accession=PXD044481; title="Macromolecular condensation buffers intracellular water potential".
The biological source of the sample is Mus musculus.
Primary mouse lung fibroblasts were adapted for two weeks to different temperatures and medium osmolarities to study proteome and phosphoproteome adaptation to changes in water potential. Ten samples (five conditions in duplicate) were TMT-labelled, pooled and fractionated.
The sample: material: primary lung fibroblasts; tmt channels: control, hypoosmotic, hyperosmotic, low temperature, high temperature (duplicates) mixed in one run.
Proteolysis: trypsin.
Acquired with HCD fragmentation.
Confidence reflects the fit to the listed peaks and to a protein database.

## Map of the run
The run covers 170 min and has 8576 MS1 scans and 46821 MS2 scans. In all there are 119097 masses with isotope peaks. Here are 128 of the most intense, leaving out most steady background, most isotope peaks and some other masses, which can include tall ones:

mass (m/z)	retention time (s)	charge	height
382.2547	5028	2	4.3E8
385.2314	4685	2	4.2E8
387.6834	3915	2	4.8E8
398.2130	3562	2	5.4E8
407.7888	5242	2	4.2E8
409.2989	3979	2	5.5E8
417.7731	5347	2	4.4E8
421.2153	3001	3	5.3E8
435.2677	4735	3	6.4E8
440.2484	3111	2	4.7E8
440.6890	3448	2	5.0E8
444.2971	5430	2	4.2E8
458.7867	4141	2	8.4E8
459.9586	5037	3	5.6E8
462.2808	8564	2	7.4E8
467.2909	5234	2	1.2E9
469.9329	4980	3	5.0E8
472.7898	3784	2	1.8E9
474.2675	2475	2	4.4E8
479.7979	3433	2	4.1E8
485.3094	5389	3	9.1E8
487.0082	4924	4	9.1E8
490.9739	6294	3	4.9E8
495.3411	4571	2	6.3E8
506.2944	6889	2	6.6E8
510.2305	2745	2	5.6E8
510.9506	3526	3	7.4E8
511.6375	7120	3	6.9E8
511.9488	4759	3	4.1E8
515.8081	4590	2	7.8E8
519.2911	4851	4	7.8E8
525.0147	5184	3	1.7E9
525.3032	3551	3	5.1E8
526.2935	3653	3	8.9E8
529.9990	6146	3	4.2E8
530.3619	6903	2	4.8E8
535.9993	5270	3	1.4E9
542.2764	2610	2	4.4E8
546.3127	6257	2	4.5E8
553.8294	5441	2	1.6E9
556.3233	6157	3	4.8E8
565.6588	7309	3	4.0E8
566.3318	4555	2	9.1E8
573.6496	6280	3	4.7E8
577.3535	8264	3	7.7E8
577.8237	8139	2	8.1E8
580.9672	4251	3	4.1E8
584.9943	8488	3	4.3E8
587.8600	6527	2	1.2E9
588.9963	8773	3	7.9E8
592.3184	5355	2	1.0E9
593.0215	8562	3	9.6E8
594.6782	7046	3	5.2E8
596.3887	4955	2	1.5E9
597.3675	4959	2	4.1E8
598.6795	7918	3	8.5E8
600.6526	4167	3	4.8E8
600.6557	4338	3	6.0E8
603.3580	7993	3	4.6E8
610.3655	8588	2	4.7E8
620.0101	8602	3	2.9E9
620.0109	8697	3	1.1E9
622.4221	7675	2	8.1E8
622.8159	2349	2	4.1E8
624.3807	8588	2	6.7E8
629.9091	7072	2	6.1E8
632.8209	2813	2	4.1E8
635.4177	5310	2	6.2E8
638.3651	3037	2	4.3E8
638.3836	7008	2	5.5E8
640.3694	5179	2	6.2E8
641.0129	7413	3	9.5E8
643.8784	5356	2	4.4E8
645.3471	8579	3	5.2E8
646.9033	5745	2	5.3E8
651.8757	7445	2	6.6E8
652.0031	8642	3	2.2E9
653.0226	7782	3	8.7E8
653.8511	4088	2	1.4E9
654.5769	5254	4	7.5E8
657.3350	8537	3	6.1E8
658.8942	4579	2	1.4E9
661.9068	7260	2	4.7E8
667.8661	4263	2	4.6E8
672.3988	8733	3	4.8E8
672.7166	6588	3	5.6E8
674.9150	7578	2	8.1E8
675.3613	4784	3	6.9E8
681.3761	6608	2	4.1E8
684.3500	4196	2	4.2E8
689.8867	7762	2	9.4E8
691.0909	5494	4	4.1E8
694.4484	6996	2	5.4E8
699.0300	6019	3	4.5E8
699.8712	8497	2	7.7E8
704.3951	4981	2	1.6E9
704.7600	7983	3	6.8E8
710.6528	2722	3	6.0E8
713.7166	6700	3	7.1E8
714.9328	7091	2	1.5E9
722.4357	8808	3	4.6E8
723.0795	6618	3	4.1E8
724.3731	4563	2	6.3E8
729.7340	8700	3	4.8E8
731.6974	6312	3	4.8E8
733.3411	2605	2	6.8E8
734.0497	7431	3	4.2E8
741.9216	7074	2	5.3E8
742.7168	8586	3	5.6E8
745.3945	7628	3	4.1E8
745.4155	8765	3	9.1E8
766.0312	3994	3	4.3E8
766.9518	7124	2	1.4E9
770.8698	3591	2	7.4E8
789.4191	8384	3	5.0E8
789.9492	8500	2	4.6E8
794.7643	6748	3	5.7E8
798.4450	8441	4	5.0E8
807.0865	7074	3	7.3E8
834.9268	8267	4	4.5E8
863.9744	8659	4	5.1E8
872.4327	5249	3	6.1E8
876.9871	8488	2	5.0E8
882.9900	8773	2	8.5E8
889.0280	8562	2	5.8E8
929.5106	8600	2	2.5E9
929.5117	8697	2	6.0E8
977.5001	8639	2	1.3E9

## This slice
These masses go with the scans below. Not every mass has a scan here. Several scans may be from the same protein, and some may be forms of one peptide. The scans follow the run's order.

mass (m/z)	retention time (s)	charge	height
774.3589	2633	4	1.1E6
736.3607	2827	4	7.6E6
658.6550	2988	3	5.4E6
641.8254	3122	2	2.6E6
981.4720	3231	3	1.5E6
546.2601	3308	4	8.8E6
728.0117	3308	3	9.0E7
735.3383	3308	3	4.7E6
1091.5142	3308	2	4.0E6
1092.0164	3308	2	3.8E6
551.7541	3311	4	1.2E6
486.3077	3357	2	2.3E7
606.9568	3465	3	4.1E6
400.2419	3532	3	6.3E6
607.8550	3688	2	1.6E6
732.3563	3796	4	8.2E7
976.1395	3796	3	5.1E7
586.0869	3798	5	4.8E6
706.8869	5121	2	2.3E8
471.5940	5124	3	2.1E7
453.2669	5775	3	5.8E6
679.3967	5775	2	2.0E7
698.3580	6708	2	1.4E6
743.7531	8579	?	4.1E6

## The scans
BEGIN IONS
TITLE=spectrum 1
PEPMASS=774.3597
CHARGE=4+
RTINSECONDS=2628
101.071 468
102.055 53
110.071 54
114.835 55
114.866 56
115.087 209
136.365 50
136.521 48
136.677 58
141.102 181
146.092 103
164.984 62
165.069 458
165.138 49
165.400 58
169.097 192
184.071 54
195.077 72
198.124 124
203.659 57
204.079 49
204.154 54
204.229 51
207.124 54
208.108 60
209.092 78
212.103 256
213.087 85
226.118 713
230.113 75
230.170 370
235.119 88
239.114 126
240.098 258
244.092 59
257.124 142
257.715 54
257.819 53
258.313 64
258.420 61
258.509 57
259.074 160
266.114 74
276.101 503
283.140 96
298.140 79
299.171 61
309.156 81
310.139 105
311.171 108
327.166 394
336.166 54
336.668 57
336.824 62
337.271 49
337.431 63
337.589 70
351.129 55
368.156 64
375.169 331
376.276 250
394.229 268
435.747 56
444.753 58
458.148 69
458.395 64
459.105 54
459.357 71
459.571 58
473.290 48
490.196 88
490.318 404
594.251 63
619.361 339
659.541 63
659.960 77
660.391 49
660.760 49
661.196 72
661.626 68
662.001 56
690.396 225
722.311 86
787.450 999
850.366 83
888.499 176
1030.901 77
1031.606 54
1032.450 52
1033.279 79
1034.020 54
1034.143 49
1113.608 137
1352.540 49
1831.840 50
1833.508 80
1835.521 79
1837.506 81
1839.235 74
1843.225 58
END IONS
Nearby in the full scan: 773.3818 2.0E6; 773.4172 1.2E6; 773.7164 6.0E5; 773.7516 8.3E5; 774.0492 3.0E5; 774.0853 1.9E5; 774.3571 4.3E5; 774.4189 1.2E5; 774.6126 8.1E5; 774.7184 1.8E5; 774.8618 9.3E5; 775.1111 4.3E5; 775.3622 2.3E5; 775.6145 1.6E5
Peptide matches:
1) M(ox)QVDQEEPHTEEQQQQPQTPAENK(tmt) [90%]
Source protein: Heat shock 70 kDa protein 4 (Hspa4, Q61316)
Identified fragments:
m/z 101.071: immonium Q
m/z 102.055: immonium E
m/z 110.071: immonium H
m/z 212.103: b(2)-CH4SO
m/z 230.170: whole tag
m/z 259.074: b(2)-NH3
m/z 276.101: b(2)
m/z 298.140: internal PAE
m/z 309.156: internal PQT-H2O
m/z 311.171: b(3)-CH4SO
m/z 327.166: internal PQT
m/z 336.166: internal PHT
m/z 368.156: internal HTE
m/z 375.169: b(3)
m/z 376.276: y(1)
m/z 394.229: y(5)++
m/z 435.747: y(6)-H2O++
m/z 444.753: y(6)++
m/z 473.290: y(2)-NH3
m/z 490.196: b(4)
m/z 490.318: y(2)
m/z 594.251: internal PHTEE
m/z 619.361: y(3)
m/z 690.396: y(4)
m/z 722.311: internal PHTEEQ
m/z 787.450: y(5)
m/z 888.499: y(6)
m/z 1113.608: y(8)

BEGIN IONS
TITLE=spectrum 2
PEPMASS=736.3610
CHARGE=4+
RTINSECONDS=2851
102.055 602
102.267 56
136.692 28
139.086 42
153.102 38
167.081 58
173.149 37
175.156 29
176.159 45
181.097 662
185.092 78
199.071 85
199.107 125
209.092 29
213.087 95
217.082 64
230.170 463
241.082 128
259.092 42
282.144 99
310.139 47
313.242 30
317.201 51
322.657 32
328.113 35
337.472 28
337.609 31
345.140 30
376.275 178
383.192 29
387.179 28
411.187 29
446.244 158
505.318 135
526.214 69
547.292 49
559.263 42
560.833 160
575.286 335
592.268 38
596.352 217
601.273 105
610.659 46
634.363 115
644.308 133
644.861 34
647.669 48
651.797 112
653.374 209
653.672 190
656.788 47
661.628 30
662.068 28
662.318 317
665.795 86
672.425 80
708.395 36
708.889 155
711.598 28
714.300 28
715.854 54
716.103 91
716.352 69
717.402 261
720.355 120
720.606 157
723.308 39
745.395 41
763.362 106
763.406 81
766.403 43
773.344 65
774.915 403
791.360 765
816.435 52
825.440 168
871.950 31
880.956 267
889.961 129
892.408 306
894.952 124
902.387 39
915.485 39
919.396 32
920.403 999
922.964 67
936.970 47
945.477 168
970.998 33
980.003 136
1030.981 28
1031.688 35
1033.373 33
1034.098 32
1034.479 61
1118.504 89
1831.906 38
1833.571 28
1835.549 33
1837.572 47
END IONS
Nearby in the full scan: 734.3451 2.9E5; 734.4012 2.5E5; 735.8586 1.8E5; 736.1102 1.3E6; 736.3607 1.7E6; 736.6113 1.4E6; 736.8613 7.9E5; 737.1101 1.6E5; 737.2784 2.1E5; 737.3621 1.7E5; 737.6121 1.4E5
Peptide matches:
1) (tmt)-SEESEEPM(ox)ETDQNAK(tmt)EEEK(tmt) [90%]
Source protein: Heat shock 70 kDa protein 4 (Hspa4, Q61316)
Identified fragments:
m/z 102.055: immonium E
m/z 199.071: internal ES-H2O
m/z 217.082: internal ES
m/z 230.170: whole tag
m/z 241.082: internal EE-H2O
m/z 259.092: internal EE
m/z 317.201: b(1)
m/z 345.140: internal TDQ
m/z 376.275: y(1)
m/z 446.244: b(2)
m/z 505.318: y(2)
m/z 547.292: a(3)
m/z 560.833: y(5)++
m/z 575.286: b(3)
m/z 596.352: y(6)++
m/z 634.363: y(3)
m/z 644.308: b(4)-H2O
m/z 644.861: y(7)-NH3++
m/z 653.374: y(7)++
m/z 662.318: b(4)
m/z 708.395: y(8)-H2O++
m/z 708.889: y(8)-NH3++
m/z 717.402: y(8)++
m/z 720.355: prec-CH4SO++++
m/z 720.606: prec-CH4SO++++ 13C
m/z 745.395: y(4)-H2O
m/z 763.362: a(5)
m/z 763.406: y(4)
m/z 766.403: y(9)-NH3++
m/z 773.344: b(5)-H2O
m/z 774.915: y(9)++
m/z 791.360: b(5)
m/z 816.435: y(10)-H2O++
m/z 825.440: y(10)++
m/z 880.956: y(11)-H2O++
m/z 889.961: y(11)++
m/z 892.408: a(6)
m/z 902.387: b(6)-H2O
m/z 920.403: b(6)

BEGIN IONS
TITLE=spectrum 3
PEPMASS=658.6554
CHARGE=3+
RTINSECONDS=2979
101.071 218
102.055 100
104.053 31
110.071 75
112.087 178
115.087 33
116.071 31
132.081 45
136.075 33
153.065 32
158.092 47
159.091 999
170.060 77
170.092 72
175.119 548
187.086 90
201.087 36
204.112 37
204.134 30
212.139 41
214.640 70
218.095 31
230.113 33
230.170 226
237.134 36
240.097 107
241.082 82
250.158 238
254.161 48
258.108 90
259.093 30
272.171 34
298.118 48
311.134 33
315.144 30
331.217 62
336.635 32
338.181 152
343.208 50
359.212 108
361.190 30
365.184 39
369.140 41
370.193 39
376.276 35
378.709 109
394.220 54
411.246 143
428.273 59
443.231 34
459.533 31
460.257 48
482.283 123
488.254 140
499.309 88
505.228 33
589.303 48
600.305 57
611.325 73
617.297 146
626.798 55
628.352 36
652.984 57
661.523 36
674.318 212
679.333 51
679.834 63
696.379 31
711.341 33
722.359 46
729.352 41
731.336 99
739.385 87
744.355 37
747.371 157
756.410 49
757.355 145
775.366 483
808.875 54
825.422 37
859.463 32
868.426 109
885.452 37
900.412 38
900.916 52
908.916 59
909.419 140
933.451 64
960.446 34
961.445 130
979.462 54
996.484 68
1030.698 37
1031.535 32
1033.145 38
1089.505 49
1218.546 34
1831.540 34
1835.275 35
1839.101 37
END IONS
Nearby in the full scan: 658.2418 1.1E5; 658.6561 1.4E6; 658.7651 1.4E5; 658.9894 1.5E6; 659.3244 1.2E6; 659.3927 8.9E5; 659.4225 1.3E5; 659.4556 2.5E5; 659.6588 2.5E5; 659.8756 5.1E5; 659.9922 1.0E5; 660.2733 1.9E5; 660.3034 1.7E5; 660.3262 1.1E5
Peptide matches:
1) (tmt)-EEEGTWQEQEAPRR [99%]
Source protein: [F-actin]-monooxygenase MICAL2 (Mical2, Q8BML1)
Identified fragments:
m/z 101.071: immonium Q
m/z 102.055: immonium E
m/z 112.087: immonium R-NH3
m/z 158.092: y(1)-NH3
m/z 159.091: immonium W
m/z 175.119: y(1)
m/z 201.087: internal EA
m/z 214.640: y(3)++
m/z 230.113: internal QE-CO
m/z 230.170: whole tag
m/z 240.097: internal QE-H2O
m/z 241.082: internal EE-H2O
m/z 250.158: y(4)++
m/z 254.161: internal PR
m/z 258.108: internal QE
m/z 259.093: internal EE
m/z 315.144: internal WQ
m/z 331.217: y(2)
m/z 359.212: b(1)
m/z 370.193: y(6)-NH3++
m/z 378.709: y(6)++
m/z 411.246: y(3)-NH3
m/z 428.273: y(3)
m/z 443.231: y(7)++
m/z 460.257: a(2)
m/z 482.283: y(4)-NH3
m/z 488.254: b(2)
m/z 499.309: y(4)
m/z 589.303: a(3)
m/z 611.325: y(5)-NH3
m/z 617.297: b(3)
m/z 628.352: y(5)
m/z 652.984: prec-NH3+++
m/z 674.318: b(4)
m/z 679.333: y(11)++
m/z 679.834: y(11)++ 13C
m/z 739.385: y(6)-NH3
m/z 747.371: a(5)
m/z 756.410: y(6)
m/z 757.355: b(5)-H2O
m/z 775.366: b(5)
m/z 868.426: y(7)-NH3
m/z 885.452: y(7)
m/z 933.451: a(6)
m/z 961.445: b(6)
m/z 996.484: y(8)-NH3
m/z 1089.505: b(7)
m/z 1218.546: b(8)

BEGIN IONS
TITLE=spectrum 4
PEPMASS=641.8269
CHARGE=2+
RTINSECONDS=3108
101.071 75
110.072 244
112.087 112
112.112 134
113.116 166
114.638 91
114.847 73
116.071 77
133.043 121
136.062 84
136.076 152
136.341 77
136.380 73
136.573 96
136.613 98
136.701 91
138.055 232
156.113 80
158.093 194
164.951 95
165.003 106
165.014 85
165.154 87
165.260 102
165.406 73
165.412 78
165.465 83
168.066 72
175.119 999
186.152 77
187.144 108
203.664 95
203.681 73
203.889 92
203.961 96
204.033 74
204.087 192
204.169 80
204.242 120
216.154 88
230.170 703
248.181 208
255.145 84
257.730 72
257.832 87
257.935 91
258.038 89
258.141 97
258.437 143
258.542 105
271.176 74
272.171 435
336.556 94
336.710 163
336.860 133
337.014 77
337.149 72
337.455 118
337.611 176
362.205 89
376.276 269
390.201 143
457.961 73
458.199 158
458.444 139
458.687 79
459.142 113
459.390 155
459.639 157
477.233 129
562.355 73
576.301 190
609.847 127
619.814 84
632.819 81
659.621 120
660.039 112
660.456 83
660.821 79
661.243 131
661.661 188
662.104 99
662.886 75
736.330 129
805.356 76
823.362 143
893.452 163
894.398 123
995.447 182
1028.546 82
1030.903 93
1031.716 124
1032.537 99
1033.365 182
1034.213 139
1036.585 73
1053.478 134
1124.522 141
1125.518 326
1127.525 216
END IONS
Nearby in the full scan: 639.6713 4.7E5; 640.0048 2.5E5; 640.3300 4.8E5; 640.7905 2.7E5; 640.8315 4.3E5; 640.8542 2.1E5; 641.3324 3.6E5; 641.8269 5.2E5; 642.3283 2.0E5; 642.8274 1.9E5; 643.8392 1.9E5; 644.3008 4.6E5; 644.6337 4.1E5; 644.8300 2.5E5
Peptide matches:
1) (tmt)-C(cam)SVC(cam)SATLR [99%]
Source protein: [F-actin]-monooxygenase MICAL2 (Mical2, Q8BML1)
Identified fragments:
m/z 112.087: immonium R-NH3
m/z 133.043: immonium C(cam)
m/z 158.093: y(1)-NH3
m/z 175.119: y(1)
m/z 230.170: whole tag
m/z 271.176: y(2)-NH3
m/z 362.205: a(1)
m/z 390.201: b(1)
m/z 477.233: b(2)
m/z 576.301: b(3)
m/z 632.819: prec-H2O++
m/z 736.330: b(4)
m/z 805.356: b(5)-H2O
m/z 823.362: b(5)
m/z 893.452: y(8)
m/z 894.398: b(6)
m/z 995.447: b(7)

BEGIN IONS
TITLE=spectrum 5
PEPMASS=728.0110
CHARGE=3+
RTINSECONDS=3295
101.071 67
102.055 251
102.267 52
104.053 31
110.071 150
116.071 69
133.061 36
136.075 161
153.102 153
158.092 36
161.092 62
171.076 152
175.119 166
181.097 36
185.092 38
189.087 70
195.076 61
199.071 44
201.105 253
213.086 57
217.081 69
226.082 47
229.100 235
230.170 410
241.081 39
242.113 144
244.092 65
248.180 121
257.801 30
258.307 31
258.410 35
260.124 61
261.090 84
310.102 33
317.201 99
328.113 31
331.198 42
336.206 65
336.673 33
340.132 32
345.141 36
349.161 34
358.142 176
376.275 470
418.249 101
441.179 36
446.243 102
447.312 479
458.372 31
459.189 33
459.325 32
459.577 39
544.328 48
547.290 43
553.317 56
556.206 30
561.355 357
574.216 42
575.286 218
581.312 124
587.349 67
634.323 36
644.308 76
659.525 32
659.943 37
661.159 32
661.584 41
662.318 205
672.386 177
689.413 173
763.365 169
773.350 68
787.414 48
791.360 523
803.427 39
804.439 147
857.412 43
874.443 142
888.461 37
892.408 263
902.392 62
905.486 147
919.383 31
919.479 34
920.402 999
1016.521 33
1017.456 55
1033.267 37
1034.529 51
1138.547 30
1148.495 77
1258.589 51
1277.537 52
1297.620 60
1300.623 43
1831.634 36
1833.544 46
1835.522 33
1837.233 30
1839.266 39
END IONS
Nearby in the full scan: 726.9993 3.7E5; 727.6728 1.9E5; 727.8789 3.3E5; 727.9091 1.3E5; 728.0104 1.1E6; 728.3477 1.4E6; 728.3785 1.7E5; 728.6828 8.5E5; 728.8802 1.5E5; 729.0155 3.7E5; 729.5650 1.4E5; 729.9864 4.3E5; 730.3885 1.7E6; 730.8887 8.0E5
Against scan 2, this peptide measures about 760.40 Da lighter. Shared peaks include scan 2's b(1), b(2), b(3), b(4), b(5), b(6) and y(1).
Peptide matches:
1) (tmt)-SEESEEPMETDQNAK(tmt) [99%]
Source protein: Heat shock 70 kDa protein 4 (Hspa4, Q61316)
Identified fragments:
m/z 101.071: immonium Q
m/z 102.055: immonium E
m/z 104.053: immonium M
m/z 189.087: internal ES-CO
m/z 199.071: internal ES-H2O
m/z 201.105: internal PM-CO
m/z 217.081: internal ES
m/z 229.100: internal PM
m/z 230.170: whole tag
m/z 244.092: internal DQ
m/z 261.090: internal ME
m/z 317.201: b(1)
m/z 340.132: internal EPM-H2O
m/z 345.141: internal TDQ
m/z 358.142: internal EPM
m/z 376.275: y(1)
m/z 418.249: a(2)
m/z 446.243: b(2)
m/z 447.312: y(2)
m/z 459.189: internal PMET
m/z 544.328: y(3)-NH3
m/z 547.290: a(3)
m/z 561.355: y(3)
m/z 574.216: internal PMETD
m/z 575.286: b(3)
m/z 634.323: a(4)
m/z 644.308: b(4)-H2O
m/z 662.318: b(4)
m/z 672.386: y(4)-NH3
m/z 689.413: y(4)
m/z 763.365: a(5)
m/z 773.350: b(5)-H2O
m/z 787.414: y(5)-NH3
m/z 791.360: b(5)
m/z 804.439: y(5)
m/z 888.461: y(6)-NH3
m/z 892.408: a(6)
m/z 902.392: b(6)-H2O
m/z 905.486: y(6)
m/z 920.402: b(6)
m/z 1016.521: y(7)-H2O
m/z 1017.456: b(7)
m/z 1034.529: y(7)
m/z 1148.495: b(8)
m/z 1277.537: b(9)

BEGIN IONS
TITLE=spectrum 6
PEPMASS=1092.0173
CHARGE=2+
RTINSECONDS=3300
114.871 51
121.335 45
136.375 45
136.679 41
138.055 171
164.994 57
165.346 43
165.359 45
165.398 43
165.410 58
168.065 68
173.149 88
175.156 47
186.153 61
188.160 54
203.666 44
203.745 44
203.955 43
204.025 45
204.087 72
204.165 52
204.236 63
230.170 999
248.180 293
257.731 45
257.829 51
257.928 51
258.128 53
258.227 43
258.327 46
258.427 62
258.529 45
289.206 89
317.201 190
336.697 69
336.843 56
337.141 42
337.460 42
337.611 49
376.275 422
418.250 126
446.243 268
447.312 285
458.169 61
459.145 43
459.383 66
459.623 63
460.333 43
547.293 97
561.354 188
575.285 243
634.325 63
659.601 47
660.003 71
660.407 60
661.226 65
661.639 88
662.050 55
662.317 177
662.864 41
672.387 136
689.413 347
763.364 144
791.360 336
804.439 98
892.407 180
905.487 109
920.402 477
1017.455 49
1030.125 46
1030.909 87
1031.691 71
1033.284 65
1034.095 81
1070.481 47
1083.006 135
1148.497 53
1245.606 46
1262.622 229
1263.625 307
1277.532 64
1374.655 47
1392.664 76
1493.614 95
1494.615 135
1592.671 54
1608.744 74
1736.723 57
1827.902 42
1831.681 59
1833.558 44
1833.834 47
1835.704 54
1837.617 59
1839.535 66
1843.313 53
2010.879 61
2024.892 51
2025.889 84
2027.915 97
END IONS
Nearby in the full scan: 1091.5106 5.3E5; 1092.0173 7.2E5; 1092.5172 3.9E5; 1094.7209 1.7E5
Peptide matches:
1) (tmt)-SEESEEPMETDQNAK(tmt) isolated at M+1 [99%]
Source protein: Heat shock 70 kDa protein 4 (Hspa4, Q61316)
Identified fragments:
m/z 230.170: whole tag
m/z 289.206: a(1)
m/z 317.201: b(1)
m/z 376.275: y(1)
m/z 418.250: a(2)
m/z 446.243: b(2)
m/z 447.312: y(2)
m/z 547.293: a(3)
m/z 561.354: y(3)
m/z 575.285: b(3)
m/z 634.325: a(4)
m/z 662.317: b(4)
m/z 672.387: y(4)-NH3
m/z 689.413: y(4)
m/z 763.364: a(5)
m/z 791.360: b(5)
m/z 804.439: y(5)
m/z 892.407: a(6)
m/z 905.487: y(6)
m/z 920.402: b(6)
m/z 1017.455: b(7)
m/z 1083.006: prec-NH3++
m/z 1148.497: b(8)
m/z 1245.606: y(9)-NH3
m/z 1262.622: y(9)
m/z 1263.625: y(9) 13C
m/z 1277.532: b(9)
m/z 1493.614: b(11)
m/z 1494.615: b(11) 13C

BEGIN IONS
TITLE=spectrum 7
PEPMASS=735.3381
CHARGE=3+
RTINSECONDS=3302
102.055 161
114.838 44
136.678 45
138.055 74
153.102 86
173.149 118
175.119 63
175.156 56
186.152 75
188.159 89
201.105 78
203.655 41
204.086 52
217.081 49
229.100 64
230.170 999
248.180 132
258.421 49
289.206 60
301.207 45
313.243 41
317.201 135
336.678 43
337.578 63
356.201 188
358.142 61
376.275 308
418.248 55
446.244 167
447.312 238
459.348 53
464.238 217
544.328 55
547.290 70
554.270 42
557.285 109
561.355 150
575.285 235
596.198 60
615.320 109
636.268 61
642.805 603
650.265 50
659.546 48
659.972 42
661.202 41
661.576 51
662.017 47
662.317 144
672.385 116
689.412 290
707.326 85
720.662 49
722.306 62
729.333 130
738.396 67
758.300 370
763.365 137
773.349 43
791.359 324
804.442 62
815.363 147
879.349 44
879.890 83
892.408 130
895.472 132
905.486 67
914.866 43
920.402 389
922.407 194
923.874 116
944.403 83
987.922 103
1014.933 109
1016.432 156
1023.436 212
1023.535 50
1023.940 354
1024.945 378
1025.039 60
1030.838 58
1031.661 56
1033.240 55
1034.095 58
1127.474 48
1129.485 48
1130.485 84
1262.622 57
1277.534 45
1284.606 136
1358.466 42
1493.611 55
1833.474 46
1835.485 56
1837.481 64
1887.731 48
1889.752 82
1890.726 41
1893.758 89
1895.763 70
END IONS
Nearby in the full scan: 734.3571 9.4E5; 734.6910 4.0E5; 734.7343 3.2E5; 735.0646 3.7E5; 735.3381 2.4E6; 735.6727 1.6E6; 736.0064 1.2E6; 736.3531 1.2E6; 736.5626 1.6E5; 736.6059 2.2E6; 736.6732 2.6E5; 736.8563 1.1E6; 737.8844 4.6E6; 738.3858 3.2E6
Compared with scan 5, this peptide measures about 21.98 Da heavier. Shared peaks include scan 5's b(5), b(6), y(1), y(2), y(3), y(4), y(5) and y(6).
Peptide matches:
1) (tmt)-SEESEEPMETDQNAK(tmt) with a sodium ion in place of a proton (+21.982 Da) (unlocalised) [90%]
Source protein: Heat shock 70 kDa protein 4 (Hspa4, Q61316)
Identified fragments:
m/z 102.055: immonium E
m/z 230.170: whole tag
m/z 289.206: a(1)
m/z 317.201: b(1)
m/z 358.142: internal EPM
m/z 376.275: y(1)
m/z 418.248: a(2)
m/z 446.244: b(2)
m/z 447.312: y(2)
m/z 544.328: y(3)-NH3
m/z 547.290: a(3)
m/z 561.355: y(3)
m/z 575.285: b(3)
m/z 596.198: internal PME(na)TD
m/z 642.805: y(9)++
m/z 662.317: b(4)
m/z 672.385: y(4)-NH3
m/z 689.412: y(4)
m/z 707.326: y(10)++
m/z 729.333: prec-H2O+++
m/z 763.365: a(5)
m/z 773.349: b(5)-H2O
m/z 791.359: b(5)
m/z 804.442: y(5)
m/z 815.363: y(12)++
m/z 879.890: y(13)++
m/z 892.408: a(6)
m/z 905.486: y(6)
m/z 920.402: b(6)
m/z 944.403: y(14)++
m/z 1130.485: b(8)-H2O
m/z 1284.606: y(9)

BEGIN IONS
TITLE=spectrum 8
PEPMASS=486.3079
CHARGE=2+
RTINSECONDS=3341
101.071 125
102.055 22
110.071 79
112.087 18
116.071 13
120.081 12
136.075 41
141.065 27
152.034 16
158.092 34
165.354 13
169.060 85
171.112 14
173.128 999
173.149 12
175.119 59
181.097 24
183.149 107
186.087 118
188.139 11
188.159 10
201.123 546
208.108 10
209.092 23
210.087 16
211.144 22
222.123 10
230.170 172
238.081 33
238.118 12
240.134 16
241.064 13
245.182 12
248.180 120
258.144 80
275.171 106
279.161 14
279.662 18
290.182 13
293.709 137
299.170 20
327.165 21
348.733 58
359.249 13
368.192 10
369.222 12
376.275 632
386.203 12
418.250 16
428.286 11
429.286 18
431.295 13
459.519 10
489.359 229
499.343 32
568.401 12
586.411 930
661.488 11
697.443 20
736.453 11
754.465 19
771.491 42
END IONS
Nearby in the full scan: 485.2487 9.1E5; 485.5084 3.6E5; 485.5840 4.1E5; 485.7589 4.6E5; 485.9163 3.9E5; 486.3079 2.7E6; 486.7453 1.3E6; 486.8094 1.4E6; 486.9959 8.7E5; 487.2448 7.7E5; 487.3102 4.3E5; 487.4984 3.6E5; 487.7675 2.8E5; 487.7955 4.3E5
Peptide matches:
1) SLGQPIK(tmt) [95%]
Source protein: Heat shock 70 kDa protein 4 (Hspa4, Q61316)
Identified fragments:
m/z 101.071: immonium Q
m/z 158.092: internal GQ-CO
m/z 171.112: internal LG
m/z 173.128: a(2)
m/z 183.149: internal PI-CO
m/z 186.087: internal GQ
m/z 201.123: b(2)
m/z 211.144: internal PI
m/z 230.170: whole tag
m/z 240.134: b(3)-H2O
m/z 258.144: b(3)
m/z 299.170: internal LGQ
m/z 359.249: y(1)-NH3
m/z 368.192: b(4)-H2O
m/z 376.275: y(1)
m/z 386.203: b(4)
m/z 489.359: y(2)
m/z 568.401: y(3)-H2O
m/z 586.411: y(3)
m/z 697.443: y(4)-NH3
m/z 754.465: y(5)-NH3
m/z 771.491: y(5)

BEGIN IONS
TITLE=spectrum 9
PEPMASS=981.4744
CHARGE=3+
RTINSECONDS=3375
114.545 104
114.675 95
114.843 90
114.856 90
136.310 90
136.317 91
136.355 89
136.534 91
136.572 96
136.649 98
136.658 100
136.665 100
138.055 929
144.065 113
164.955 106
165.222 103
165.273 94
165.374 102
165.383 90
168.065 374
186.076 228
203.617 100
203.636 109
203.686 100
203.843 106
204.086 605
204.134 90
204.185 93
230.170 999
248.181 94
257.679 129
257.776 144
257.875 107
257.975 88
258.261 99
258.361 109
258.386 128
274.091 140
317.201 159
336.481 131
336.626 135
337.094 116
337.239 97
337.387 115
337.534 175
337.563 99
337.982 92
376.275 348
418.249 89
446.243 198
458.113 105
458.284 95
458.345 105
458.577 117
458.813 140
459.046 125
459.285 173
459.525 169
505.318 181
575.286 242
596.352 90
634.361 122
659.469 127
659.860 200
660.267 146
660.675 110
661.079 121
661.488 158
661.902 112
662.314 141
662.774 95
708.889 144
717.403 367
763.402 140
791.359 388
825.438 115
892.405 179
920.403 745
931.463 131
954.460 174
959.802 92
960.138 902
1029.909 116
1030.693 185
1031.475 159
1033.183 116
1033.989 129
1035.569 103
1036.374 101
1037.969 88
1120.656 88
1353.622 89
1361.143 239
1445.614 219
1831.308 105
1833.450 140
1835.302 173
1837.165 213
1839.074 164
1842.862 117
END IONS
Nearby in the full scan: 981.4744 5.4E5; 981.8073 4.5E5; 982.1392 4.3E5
Same neutral mass as scan 2, at another charge, but 9 min later. Shared peaks include that scan's b(6), y(1), y(2), y(3), y(4), y(6)++, y(8)++ and y(10)++.
Peptide matches:
1) (tmt)-SEESEEPM(ox)ETDQNAK(tmt)EEEK(tmt) [99%]
Source protein: Heat shock 70 kDa protein 4 (Hspa4, Q61316)
Identified fragments:
m/z 230.170: whole tag
m/z 317.201: b(1)
m/z 376.275: y(1)
m/z 418.249: a(2)
m/z 446.243: b(2)
m/z 505.318: y(2)
m/z 575.286: b(3)
m/z 596.352: y(6)++
m/z 634.361: y(3)
m/z 662.314: b(4)
m/z 708.889: y(8)-NH3++
m/z 717.403: y(8)++
m/z 763.402: y(4)
m/z 791.359: b(5)
m/z 825.438: y(10)++
m/z 892.405: a(6)
m/z 920.403: b(6)
m/z 960.138: prec-CH4SO+++
m/z 1120.656: y(5)
m/z 1445.614: b(11)-CH4SO

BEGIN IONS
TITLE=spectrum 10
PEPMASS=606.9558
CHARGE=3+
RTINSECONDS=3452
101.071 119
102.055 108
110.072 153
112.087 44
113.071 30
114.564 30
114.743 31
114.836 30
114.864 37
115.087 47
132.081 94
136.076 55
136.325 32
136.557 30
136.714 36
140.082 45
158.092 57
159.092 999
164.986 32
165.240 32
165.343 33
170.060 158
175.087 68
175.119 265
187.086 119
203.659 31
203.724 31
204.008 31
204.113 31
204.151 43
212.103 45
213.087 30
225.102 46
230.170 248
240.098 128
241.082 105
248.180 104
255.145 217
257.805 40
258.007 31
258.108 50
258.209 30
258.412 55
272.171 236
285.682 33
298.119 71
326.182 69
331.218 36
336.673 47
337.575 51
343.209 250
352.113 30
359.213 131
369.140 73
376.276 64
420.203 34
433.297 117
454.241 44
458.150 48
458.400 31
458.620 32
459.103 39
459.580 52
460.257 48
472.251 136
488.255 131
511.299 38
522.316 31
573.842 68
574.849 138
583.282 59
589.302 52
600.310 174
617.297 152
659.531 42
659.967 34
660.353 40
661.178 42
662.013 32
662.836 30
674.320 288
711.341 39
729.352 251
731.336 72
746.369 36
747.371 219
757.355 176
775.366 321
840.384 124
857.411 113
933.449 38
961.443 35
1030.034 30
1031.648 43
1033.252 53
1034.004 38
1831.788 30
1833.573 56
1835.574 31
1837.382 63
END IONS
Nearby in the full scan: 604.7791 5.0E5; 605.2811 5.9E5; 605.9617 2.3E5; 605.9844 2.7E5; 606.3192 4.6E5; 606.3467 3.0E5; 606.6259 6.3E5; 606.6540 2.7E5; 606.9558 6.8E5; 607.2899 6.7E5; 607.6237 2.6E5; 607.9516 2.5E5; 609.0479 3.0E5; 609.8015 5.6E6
Peptide matches:
1) (tmt)-EEEGTWQEQEAPR isolated at M+1 [99%]
Source protein: [F-actin]-monooxygenase MICAL2 (Mical2, Q8BML1)
Identified fragments:
m/z 101.071: immonium Q
m/z 102.055: immonium E
m/z 112.087: immonium R-NH3
m/z 158.092: y(1)-NH3
m/z 159.092: immonium W
m/z 175.119: y(1)
m/z 230.170: whole tag
m/z 240.098: internal QE-H2O
m/z 255.145: y(2)-NH3
m/z 258.108: internal QE
m/z 272.171: y(2)
m/z 326.182: y(3)-NH3
m/z 331.218: a(1)
m/z 343.209: y(3)
m/z 359.213: b(1)
m/z 420.203: y(7)-H2O++
m/z 454.241: y(4)-H2O
m/z 460.257: a(2)
m/z 472.251: y(4)
m/z 488.255: b(2)
m/z 583.282: y(5)-NH3
m/z 589.302: a(3)
m/z 600.310: y(5)
m/z 617.297: b(3)
m/z 674.320: b(4)
m/z 711.341: y(6)-H2O
m/z 729.352: y(6)
m/z 747.371: a(5)
m/z 757.355: b(5)-H2O
m/z 775.366: b(5)
m/z 840.384: y(7)-NH3
m/z 857.411: y(7)
m/z 933.449: a(6)
m/z 961.443: b(6)

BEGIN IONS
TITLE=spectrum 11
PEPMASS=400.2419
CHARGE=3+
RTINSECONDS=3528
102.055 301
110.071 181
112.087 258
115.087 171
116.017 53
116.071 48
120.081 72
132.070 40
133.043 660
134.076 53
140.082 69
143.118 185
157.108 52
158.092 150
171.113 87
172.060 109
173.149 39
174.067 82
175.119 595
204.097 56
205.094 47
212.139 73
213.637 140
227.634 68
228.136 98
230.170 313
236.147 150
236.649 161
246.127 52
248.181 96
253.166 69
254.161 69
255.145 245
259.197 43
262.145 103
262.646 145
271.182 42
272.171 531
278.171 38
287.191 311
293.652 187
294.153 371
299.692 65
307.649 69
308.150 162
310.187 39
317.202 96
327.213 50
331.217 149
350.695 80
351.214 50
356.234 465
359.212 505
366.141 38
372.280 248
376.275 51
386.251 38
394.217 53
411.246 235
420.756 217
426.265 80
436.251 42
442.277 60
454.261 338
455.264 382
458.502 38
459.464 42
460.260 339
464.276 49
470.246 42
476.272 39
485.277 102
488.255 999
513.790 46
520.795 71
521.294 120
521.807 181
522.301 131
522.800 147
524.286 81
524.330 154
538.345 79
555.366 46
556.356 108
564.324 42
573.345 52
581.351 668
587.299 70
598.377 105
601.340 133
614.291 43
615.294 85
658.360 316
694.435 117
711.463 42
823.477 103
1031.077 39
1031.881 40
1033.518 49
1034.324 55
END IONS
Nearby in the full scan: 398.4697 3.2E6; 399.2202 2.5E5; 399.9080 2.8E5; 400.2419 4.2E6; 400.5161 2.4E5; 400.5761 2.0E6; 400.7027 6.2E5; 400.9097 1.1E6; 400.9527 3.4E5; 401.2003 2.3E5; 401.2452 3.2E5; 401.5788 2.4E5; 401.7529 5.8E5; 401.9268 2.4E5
Peptide matches:
1) (tmt)-EELGLRPR [99%]
Source protein: Protein phosphatase Slingshot homolog 3 (Ssh3, Q8K330)
Identified fragments:
m/z 102.055: immonium E
m/z 112.087: immonium R-NH3
m/z 143.118: internal LG-CO
m/z 157.108: y(1)-H2O
m/z 158.092: y(1)-NH3
m/z 171.113: internal LG
m/z 175.119: y(1)
m/z 230.170: whole tag
m/z 254.161: y(2)-H2O
m/z 255.145: y(2)-NH3
m/z 271.182: y(4)++
m/z 272.171: y(2)
m/z 299.692: y(5)++
m/z 327.213: internal GLR
m/z 331.217: a(1)
m/z 356.234: y(6)++
m/z 359.212: b(1)
m/z 411.246: y(3)-NH3
m/z 420.756: y(7)++
m/z 460.260: a(2)
m/z 464.276: b(6)++
m/z 470.246: b(2)-H2O
m/z 488.255: b(2)
m/z 524.330: y(4)-NH3
m/z 573.345: a(3)
m/z 581.351: y(5)-NH3
m/z 598.377: y(5)
m/z 601.340: b(3)
m/z 658.360: b(4)
m/z 694.435: y(6)-NH3
m/z 711.463: y(6)
m/z 823.477: y(7)-NH3

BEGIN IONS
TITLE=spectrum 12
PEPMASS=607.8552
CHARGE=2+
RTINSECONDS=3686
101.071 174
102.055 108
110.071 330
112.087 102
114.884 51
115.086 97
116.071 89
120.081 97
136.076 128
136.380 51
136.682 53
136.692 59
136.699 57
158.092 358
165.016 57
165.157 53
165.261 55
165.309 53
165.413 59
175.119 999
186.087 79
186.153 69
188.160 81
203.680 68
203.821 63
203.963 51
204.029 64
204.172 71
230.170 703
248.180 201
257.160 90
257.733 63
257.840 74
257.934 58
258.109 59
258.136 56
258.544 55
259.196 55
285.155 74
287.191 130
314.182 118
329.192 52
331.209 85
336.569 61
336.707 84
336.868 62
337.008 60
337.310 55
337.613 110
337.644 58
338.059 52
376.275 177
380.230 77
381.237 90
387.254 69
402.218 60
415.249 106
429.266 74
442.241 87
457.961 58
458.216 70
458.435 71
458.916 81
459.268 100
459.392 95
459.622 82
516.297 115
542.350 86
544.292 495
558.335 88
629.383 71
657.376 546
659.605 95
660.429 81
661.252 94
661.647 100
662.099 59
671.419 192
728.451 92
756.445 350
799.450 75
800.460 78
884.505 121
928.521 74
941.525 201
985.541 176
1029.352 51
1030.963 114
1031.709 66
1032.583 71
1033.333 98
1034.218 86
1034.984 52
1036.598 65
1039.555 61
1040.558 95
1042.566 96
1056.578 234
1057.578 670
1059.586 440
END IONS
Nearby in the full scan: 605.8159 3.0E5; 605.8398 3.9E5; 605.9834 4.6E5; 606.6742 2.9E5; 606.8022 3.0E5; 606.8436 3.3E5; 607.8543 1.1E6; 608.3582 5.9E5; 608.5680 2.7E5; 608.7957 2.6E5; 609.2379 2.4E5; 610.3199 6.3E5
Peptide matches:
1) (tmt)-GQELVQGVR [99%]
Source protein: Limbin (Evc2, Q8K1G2)
Identified fragments:
m/z 101.071: immonium Q
m/z 102.055: immonium E
m/z 112.087: immonium R-NH3
m/z 158.092: y(1)-NH3
m/z 175.119: y(1)
m/z 230.170: whole tag
m/z 257.160: y(2)-NH3
m/z 259.196: a(1)
m/z 285.155: internal VQG
m/z 287.191: b(1)
m/z 314.182: y(3)-NH3
m/z 331.209: y(3)
m/z 387.254: a(2)
m/z 415.249: b(2)
m/z 442.241: y(4)-NH3
m/z 459.268: y(4)
m/z 516.297: a(3)
m/z 544.292: b(3)
m/z 558.335: y(5)
m/z 629.383: a(4)
m/z 657.376: b(4)
m/z 671.419: y(6)
m/z 728.451: a(5)
m/z 756.445: b(5)
m/z 800.460: y(7)
m/z 884.505: b(6)
m/z 928.521: y(8)
m/z 941.525: b(7)

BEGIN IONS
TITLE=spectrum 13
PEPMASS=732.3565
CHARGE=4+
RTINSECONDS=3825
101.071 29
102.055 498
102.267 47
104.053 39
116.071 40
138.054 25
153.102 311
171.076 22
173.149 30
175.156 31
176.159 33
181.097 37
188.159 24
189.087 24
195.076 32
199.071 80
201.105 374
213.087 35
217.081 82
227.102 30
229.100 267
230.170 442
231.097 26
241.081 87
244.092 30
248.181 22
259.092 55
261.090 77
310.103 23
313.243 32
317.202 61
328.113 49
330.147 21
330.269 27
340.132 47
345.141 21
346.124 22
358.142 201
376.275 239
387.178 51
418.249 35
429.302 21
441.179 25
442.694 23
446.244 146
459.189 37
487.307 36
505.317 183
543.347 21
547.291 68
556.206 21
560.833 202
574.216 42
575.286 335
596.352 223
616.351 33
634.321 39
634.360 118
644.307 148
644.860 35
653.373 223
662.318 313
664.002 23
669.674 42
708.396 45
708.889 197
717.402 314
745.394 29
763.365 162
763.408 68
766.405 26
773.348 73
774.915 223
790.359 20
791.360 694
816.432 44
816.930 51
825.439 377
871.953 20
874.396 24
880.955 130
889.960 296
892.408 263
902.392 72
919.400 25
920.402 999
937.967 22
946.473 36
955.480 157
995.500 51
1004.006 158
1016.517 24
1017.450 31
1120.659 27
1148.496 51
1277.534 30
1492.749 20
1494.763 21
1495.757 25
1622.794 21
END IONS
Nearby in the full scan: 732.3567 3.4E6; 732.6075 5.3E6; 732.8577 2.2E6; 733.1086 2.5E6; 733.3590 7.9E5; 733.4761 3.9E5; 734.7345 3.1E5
Against scan 9, this peptide measures about 16.00 Da lighter. Shared peaks include that scan's y(1), y(2), y(3), y(4), y(5), y(6)++, y(8)++ and y(10)++.
Peptide matches:
1) (tmt)-SEESEEPMETDQNAK(tmt)EEEK(tmt) [99%]
Source protein: Heat shock 70 kDa protein 4 (Hspa4, Q61316)
Identified fragments:
m/z 101.071: immonium Q
m/z 102.055: immonium E
m/z 104.053: immonium M
m/z 189.087: internal ES-CO
m/z 199.071: internal ES-H2O
m/z 201.105: internal PM-CO
m/z 213.087: internal ET-H2O
m/z 217.081: internal ES
m/z 227.102: internal EP
m/z 229.100: internal PM
m/z 230.170: whole tag
m/z 231.097: internal ET
m/z 241.081: internal EE-H2O
m/z 244.092: internal DQ
m/z 259.092: internal EE
m/z 261.090: internal ME
m/z 317.202: b(1)
m/z 328.113: internal EES-H2O
m/z 340.132: internal EPM-H2O
m/z 345.141: internal TDQ
m/z 346.124: internal EES
m/z 358.142: internal EPM
m/z 376.275: y(1)
m/z 418.249: a(2)
m/z 429.302: internal AK(tmt)
m/z 446.244: b(2)
m/z 459.189: internal PMET
m/z 487.307: y(2)-H2O
m/z 505.317: y(2)
m/z 543.347: internal NAK(tmt)
m/z 547.291: a(3)
m/z 560.833: y(5)++
m/z 574.216: internal PMETD
m/z 575.286: b(3)
m/z 596.352: y(6)++
m/z 616.351: y(3)-H2O
m/z 634.321: a(4)
m/z 634.360: y(3)
m/z 644.307: b(4)-H2O
m/z 644.860: y(7)-NH3++
m/z 653.373: y(7)++
m/z 662.318: b(4)
m/z 669.674: y(13)+++
m/z 708.396: y(8)-H2O++
m/z 708.889: y(8)-NH3++
m/z 717.402: y(8)++
m/z 745.394: y(4)-H2O
m/z 763.365: a(5)
m/z 763.408: y(4)
m/z 766.405: y(9)-NH3++
m/z 773.348: b(5)-H2O
m/z 774.915: y(9)++
m/z 791.360: b(5)
m/z 816.432: y(10)-H2O++
m/z 816.930: y(10)-NH3++
m/z 825.439: y(10)++
m/z 880.955: y(11)-H2O++
m/z 889.960: y(11)++
m/z 892.408: a(6)
m/z 902.392: b(6)-H2O
m/z 920.402: b(6)
m/z 946.473: y(12)-H2O++
m/z 955.480: y(12)++
m/z 995.500: y(13)-NH3++
m/z 1004.006: y(13)++
m/z 1017.450: b(7)
m/z 1120.659: y(5)
m/z 1148.496: b(8)
m/z 1277.534: b(9)

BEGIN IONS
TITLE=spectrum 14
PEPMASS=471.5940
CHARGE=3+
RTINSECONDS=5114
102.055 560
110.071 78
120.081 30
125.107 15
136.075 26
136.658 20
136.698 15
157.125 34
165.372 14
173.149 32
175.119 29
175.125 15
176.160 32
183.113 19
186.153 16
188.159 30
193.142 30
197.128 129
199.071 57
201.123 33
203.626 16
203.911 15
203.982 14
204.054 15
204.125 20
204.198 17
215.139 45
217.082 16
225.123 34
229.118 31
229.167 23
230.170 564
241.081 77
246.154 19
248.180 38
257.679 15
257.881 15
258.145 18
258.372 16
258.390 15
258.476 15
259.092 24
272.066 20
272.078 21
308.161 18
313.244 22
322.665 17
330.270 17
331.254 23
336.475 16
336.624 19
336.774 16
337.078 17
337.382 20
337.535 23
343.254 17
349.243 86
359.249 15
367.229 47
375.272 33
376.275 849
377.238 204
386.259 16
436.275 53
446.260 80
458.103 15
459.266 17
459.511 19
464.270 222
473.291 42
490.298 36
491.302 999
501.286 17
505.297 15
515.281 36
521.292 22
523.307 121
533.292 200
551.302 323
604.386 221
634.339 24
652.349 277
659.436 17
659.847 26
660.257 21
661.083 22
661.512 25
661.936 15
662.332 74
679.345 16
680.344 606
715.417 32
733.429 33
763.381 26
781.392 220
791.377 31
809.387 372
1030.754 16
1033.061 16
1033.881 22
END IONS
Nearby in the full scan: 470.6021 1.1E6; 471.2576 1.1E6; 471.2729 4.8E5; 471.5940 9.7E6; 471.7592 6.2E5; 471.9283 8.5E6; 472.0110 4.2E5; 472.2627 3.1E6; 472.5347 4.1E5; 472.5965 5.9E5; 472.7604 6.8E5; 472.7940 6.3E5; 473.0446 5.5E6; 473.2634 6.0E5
Peptide matches:
1) (tmt)-FSSEELDK(tmt) [99%]
Source protein: Alpha-2-macroglobulin receptor-associated protein (Lrpap1, P55302)
Identified fragments:
m/z 102.055: immonium E
m/z 120.081: immonium F
m/z 199.071: internal SE-H2O
m/z 201.123: internal LD-CO
m/z 217.082: internal SE
m/z 229.118: internal LD
m/z 230.170: whole tag
m/z 241.081: internal EE-H2O
m/z 246.154: y(2)++
m/z 259.092: internal EE
m/z 349.243: a(1)
m/z 359.249: y(1)-NH3
m/z 376.275: y(1)
m/z 377.238: b(1)
m/z 436.275: a(2)
m/z 446.260: b(2)-H2O
m/z 464.270: b(2)
m/z 473.291: y(2)-H2O
m/z 491.302: y(2)
m/z 523.307: a(3)
m/z 533.292: b(3)-H2O
m/z 551.302: b(3)
m/z 604.386: y(3)
m/z 652.349: a(4)
m/z 662.332: b(4)-H2O
m/z 680.344: b(4)
m/z 715.417: y(4)-H2O
m/z 733.429: y(4)
m/z 781.392: a(5)
m/z 791.377: b(5)-H2O
m/z 809.387: b(5)

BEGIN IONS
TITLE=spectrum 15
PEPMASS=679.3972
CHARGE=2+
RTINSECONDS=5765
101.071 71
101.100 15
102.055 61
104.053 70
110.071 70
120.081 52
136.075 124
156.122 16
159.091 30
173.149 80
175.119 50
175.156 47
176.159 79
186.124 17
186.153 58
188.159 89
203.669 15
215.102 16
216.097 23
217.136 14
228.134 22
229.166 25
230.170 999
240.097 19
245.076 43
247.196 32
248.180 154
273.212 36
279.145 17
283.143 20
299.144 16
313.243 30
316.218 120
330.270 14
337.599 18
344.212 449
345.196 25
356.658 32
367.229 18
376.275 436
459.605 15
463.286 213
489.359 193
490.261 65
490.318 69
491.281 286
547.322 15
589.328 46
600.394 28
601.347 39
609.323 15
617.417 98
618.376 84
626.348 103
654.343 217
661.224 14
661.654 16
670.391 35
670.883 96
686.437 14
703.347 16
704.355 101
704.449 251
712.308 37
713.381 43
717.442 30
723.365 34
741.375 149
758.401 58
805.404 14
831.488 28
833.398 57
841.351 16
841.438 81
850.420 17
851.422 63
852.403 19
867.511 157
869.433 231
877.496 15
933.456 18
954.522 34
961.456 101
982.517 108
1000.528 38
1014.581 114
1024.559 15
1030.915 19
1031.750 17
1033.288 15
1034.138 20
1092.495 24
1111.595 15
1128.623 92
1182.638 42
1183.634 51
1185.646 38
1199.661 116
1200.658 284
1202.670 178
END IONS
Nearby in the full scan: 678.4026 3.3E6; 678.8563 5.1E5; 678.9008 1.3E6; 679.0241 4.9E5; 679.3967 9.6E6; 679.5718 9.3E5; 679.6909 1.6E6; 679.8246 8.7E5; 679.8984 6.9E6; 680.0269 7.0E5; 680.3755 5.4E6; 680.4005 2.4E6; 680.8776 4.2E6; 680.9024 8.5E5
Peptide matches:
1) (tmt)-NFYSQLK(tmt) [99%]
Source protein: [F-actin]-monooxygenase MICAL2 (Mical2, Q8BML1)
Identified fragments:
m/z 101.071: immonium Q
m/z 120.081: immonium F
m/z 136.075: immonium Y
m/z 216.097: internal SQ
m/z 230.170: whole tag
m/z 316.218: a(1)
m/z 344.212: b(1)
m/z 376.275: y(1)
m/z 463.286: a(2)
m/z 489.359: y(2)
m/z 491.281: b(2)
m/z 600.394: y(3)-NH3
m/z 617.417: y(3)
m/z 626.348: a(3)
m/z 654.343: b(3)
m/z 670.391: prec-H2O++
m/z 670.883: prec-NH3++
m/z 686.437: y(4)-H2O
m/z 704.449: y(4)
m/z 713.381: a(4)
m/z 723.365: b(4)-H2O
m/z 741.375: b(4)
m/z 841.438: a(5)
m/z 851.422: b(5)-H2O
m/z 852.403: b(5)-NH3
m/z 867.511: y(5)
m/z 869.433: b(5)
m/z 954.522: a(6)
m/z 982.517: b(6)
m/z 1014.581: y(6)

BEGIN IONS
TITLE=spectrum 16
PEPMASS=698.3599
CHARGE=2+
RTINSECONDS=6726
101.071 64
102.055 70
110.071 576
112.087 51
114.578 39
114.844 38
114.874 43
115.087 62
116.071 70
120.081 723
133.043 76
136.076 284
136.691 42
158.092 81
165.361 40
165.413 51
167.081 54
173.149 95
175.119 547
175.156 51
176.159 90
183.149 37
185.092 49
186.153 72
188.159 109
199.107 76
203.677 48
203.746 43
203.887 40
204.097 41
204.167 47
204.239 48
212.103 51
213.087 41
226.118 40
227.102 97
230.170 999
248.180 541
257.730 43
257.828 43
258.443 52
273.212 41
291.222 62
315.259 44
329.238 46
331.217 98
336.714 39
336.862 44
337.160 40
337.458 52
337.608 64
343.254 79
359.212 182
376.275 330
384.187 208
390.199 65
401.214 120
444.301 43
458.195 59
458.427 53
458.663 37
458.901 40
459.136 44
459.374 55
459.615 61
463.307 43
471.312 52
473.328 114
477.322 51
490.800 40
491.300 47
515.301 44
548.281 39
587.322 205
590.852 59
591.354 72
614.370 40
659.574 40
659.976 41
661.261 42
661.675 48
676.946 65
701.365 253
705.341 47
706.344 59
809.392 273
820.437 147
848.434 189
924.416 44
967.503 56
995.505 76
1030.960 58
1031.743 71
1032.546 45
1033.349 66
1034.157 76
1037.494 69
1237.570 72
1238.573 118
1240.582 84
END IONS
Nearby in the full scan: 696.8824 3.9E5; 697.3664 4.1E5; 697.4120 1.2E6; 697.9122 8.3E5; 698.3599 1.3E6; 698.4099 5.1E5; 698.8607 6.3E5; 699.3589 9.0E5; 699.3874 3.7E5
Peptide matches:
1) (tmt)-EIDNFFPER [99%]
Source protein: Protein phosphatase Slingshot homolog 3 (Ssh3, Q8K330)
Identified fragments:
m/z 102.055: immonium E
m/z 112.087: immonium R-NH3
m/z 120.081: immonium F
m/z 158.092: y(1)-NH3
m/z 175.119: y(1)
m/z 230.170: whole tag
m/z 331.217: a(1)
m/z 359.212: b(1)
m/z 384.187: y(3)-NH3
m/z 401.214: y(3)
m/z 444.301: a(2)
m/z 548.281: y(4)
m/z 587.322: b(3)
m/z 701.365: b(4)
m/z 809.392: y(6)
m/z 820.437: a(5)
m/z 848.434: b(5)
m/z 924.416: y(7)
m/z 967.503: a(6)
m/z 995.505: b(6)
m/z 1037.494: y(8)

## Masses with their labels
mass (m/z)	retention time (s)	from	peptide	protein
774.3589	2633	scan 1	M(ox)QVDQEEPHTEEQQQQPQTPAENK(tmt)	Hspa4
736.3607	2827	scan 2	(tmt)-SEESEEPM(ox)ETDQNAK(tmt)EEEK(tmt)	Hspa4
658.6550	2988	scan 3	(tmt)-EEEGTWQEQEAPRR	Mical2
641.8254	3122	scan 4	(tmt)-C(cam)SVC(cam)SATLR	Mical2
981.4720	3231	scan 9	(tmt)-SEESEEPM(ox)ETDQNAK(tmt)EEEK(tmt)	Hspa4
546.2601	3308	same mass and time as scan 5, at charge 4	(tmt)-SEESEEPMETDQNAK(tmt)	Hspa4
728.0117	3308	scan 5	(tmt)-SEESEEPMETDQNAK(tmt)	Hspa4
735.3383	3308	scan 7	(tmt)-SEESEEPMETDQNAK(tmt) + a sodium ion in place of a proton (+21.982 Da) (site open)	Hspa4
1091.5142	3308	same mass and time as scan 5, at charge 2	(tmt)-SEESEEPMETDQNAK(tmt)	Hspa4
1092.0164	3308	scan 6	(tmt)-SEESEEPMETDQNAK(tmt) isolated at M+1	Hspa4
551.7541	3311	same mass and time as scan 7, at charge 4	(tmt)-SEESEEPMETDQNAK(tmt) plus a sodium ion in place of a proton (+21.982 Da), site not determined	Hspa4
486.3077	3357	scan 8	SLGQPIK(tmt)	Hspa4
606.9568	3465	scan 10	(tmt)-EEEGTWQEQEAPR isolated at M+1	Mical2
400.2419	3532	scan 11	(tmt)-EELGLRPR	Ssh3
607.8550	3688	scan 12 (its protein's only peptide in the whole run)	(tmt)-GQELVQGVR	Evc2 (rests on one peptide)
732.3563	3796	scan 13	(tmt)-SEESEEPMETDQNAK(tmt)EEEK(tmt)	Hspa4
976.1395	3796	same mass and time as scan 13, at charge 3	(tmt)-SEESEEPMETDQNAK(tmt)EEEK(tmt)	Hspa4
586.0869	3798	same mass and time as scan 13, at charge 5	(tmt)-SEESEEPMETDQNAK(tmt)EEEK(tmt)	Hspa4
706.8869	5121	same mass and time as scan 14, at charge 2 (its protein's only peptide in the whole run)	(tmt)-FSSEELDK(tmt)	Lrpap1 (rests on one peptide)
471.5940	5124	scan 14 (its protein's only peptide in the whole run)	(tmt)-FSSEELDK(tmt)	Lrpap1 (rests on one peptide)
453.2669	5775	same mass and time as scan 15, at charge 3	(tmt)-NFYSQLK(tmt)	Mical2
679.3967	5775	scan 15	(tmt)-NFYSQLK(tmt)	Mical2
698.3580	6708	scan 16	(tmt)-EIDNFFPER	Ssh3
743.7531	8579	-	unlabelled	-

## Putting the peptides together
- Scans 1, 2, 5, 6, 7, 8, 9 and 13: 4 peptides of Heat shock 70 kDa protein 4 (Hspa4, Q61316). These scans cover residues 503-545 and 681-687 of its 841 residues.
- Scans 3, 4, 10 and 15: 4 peptides of [F-actin]-monooxygenase MICAL2 (Mical2, Q8BML1). These scans cover residues 48-54, 1020-1028 and 1068-1081 of its 1951 residues.
- Scans 11 and 16: 2 peptides of Protein phosphatase Slingshot homolog 3 (Ssh3, Q8K330). These scans cover residues 361-369 and 521-528 of its 649 residues.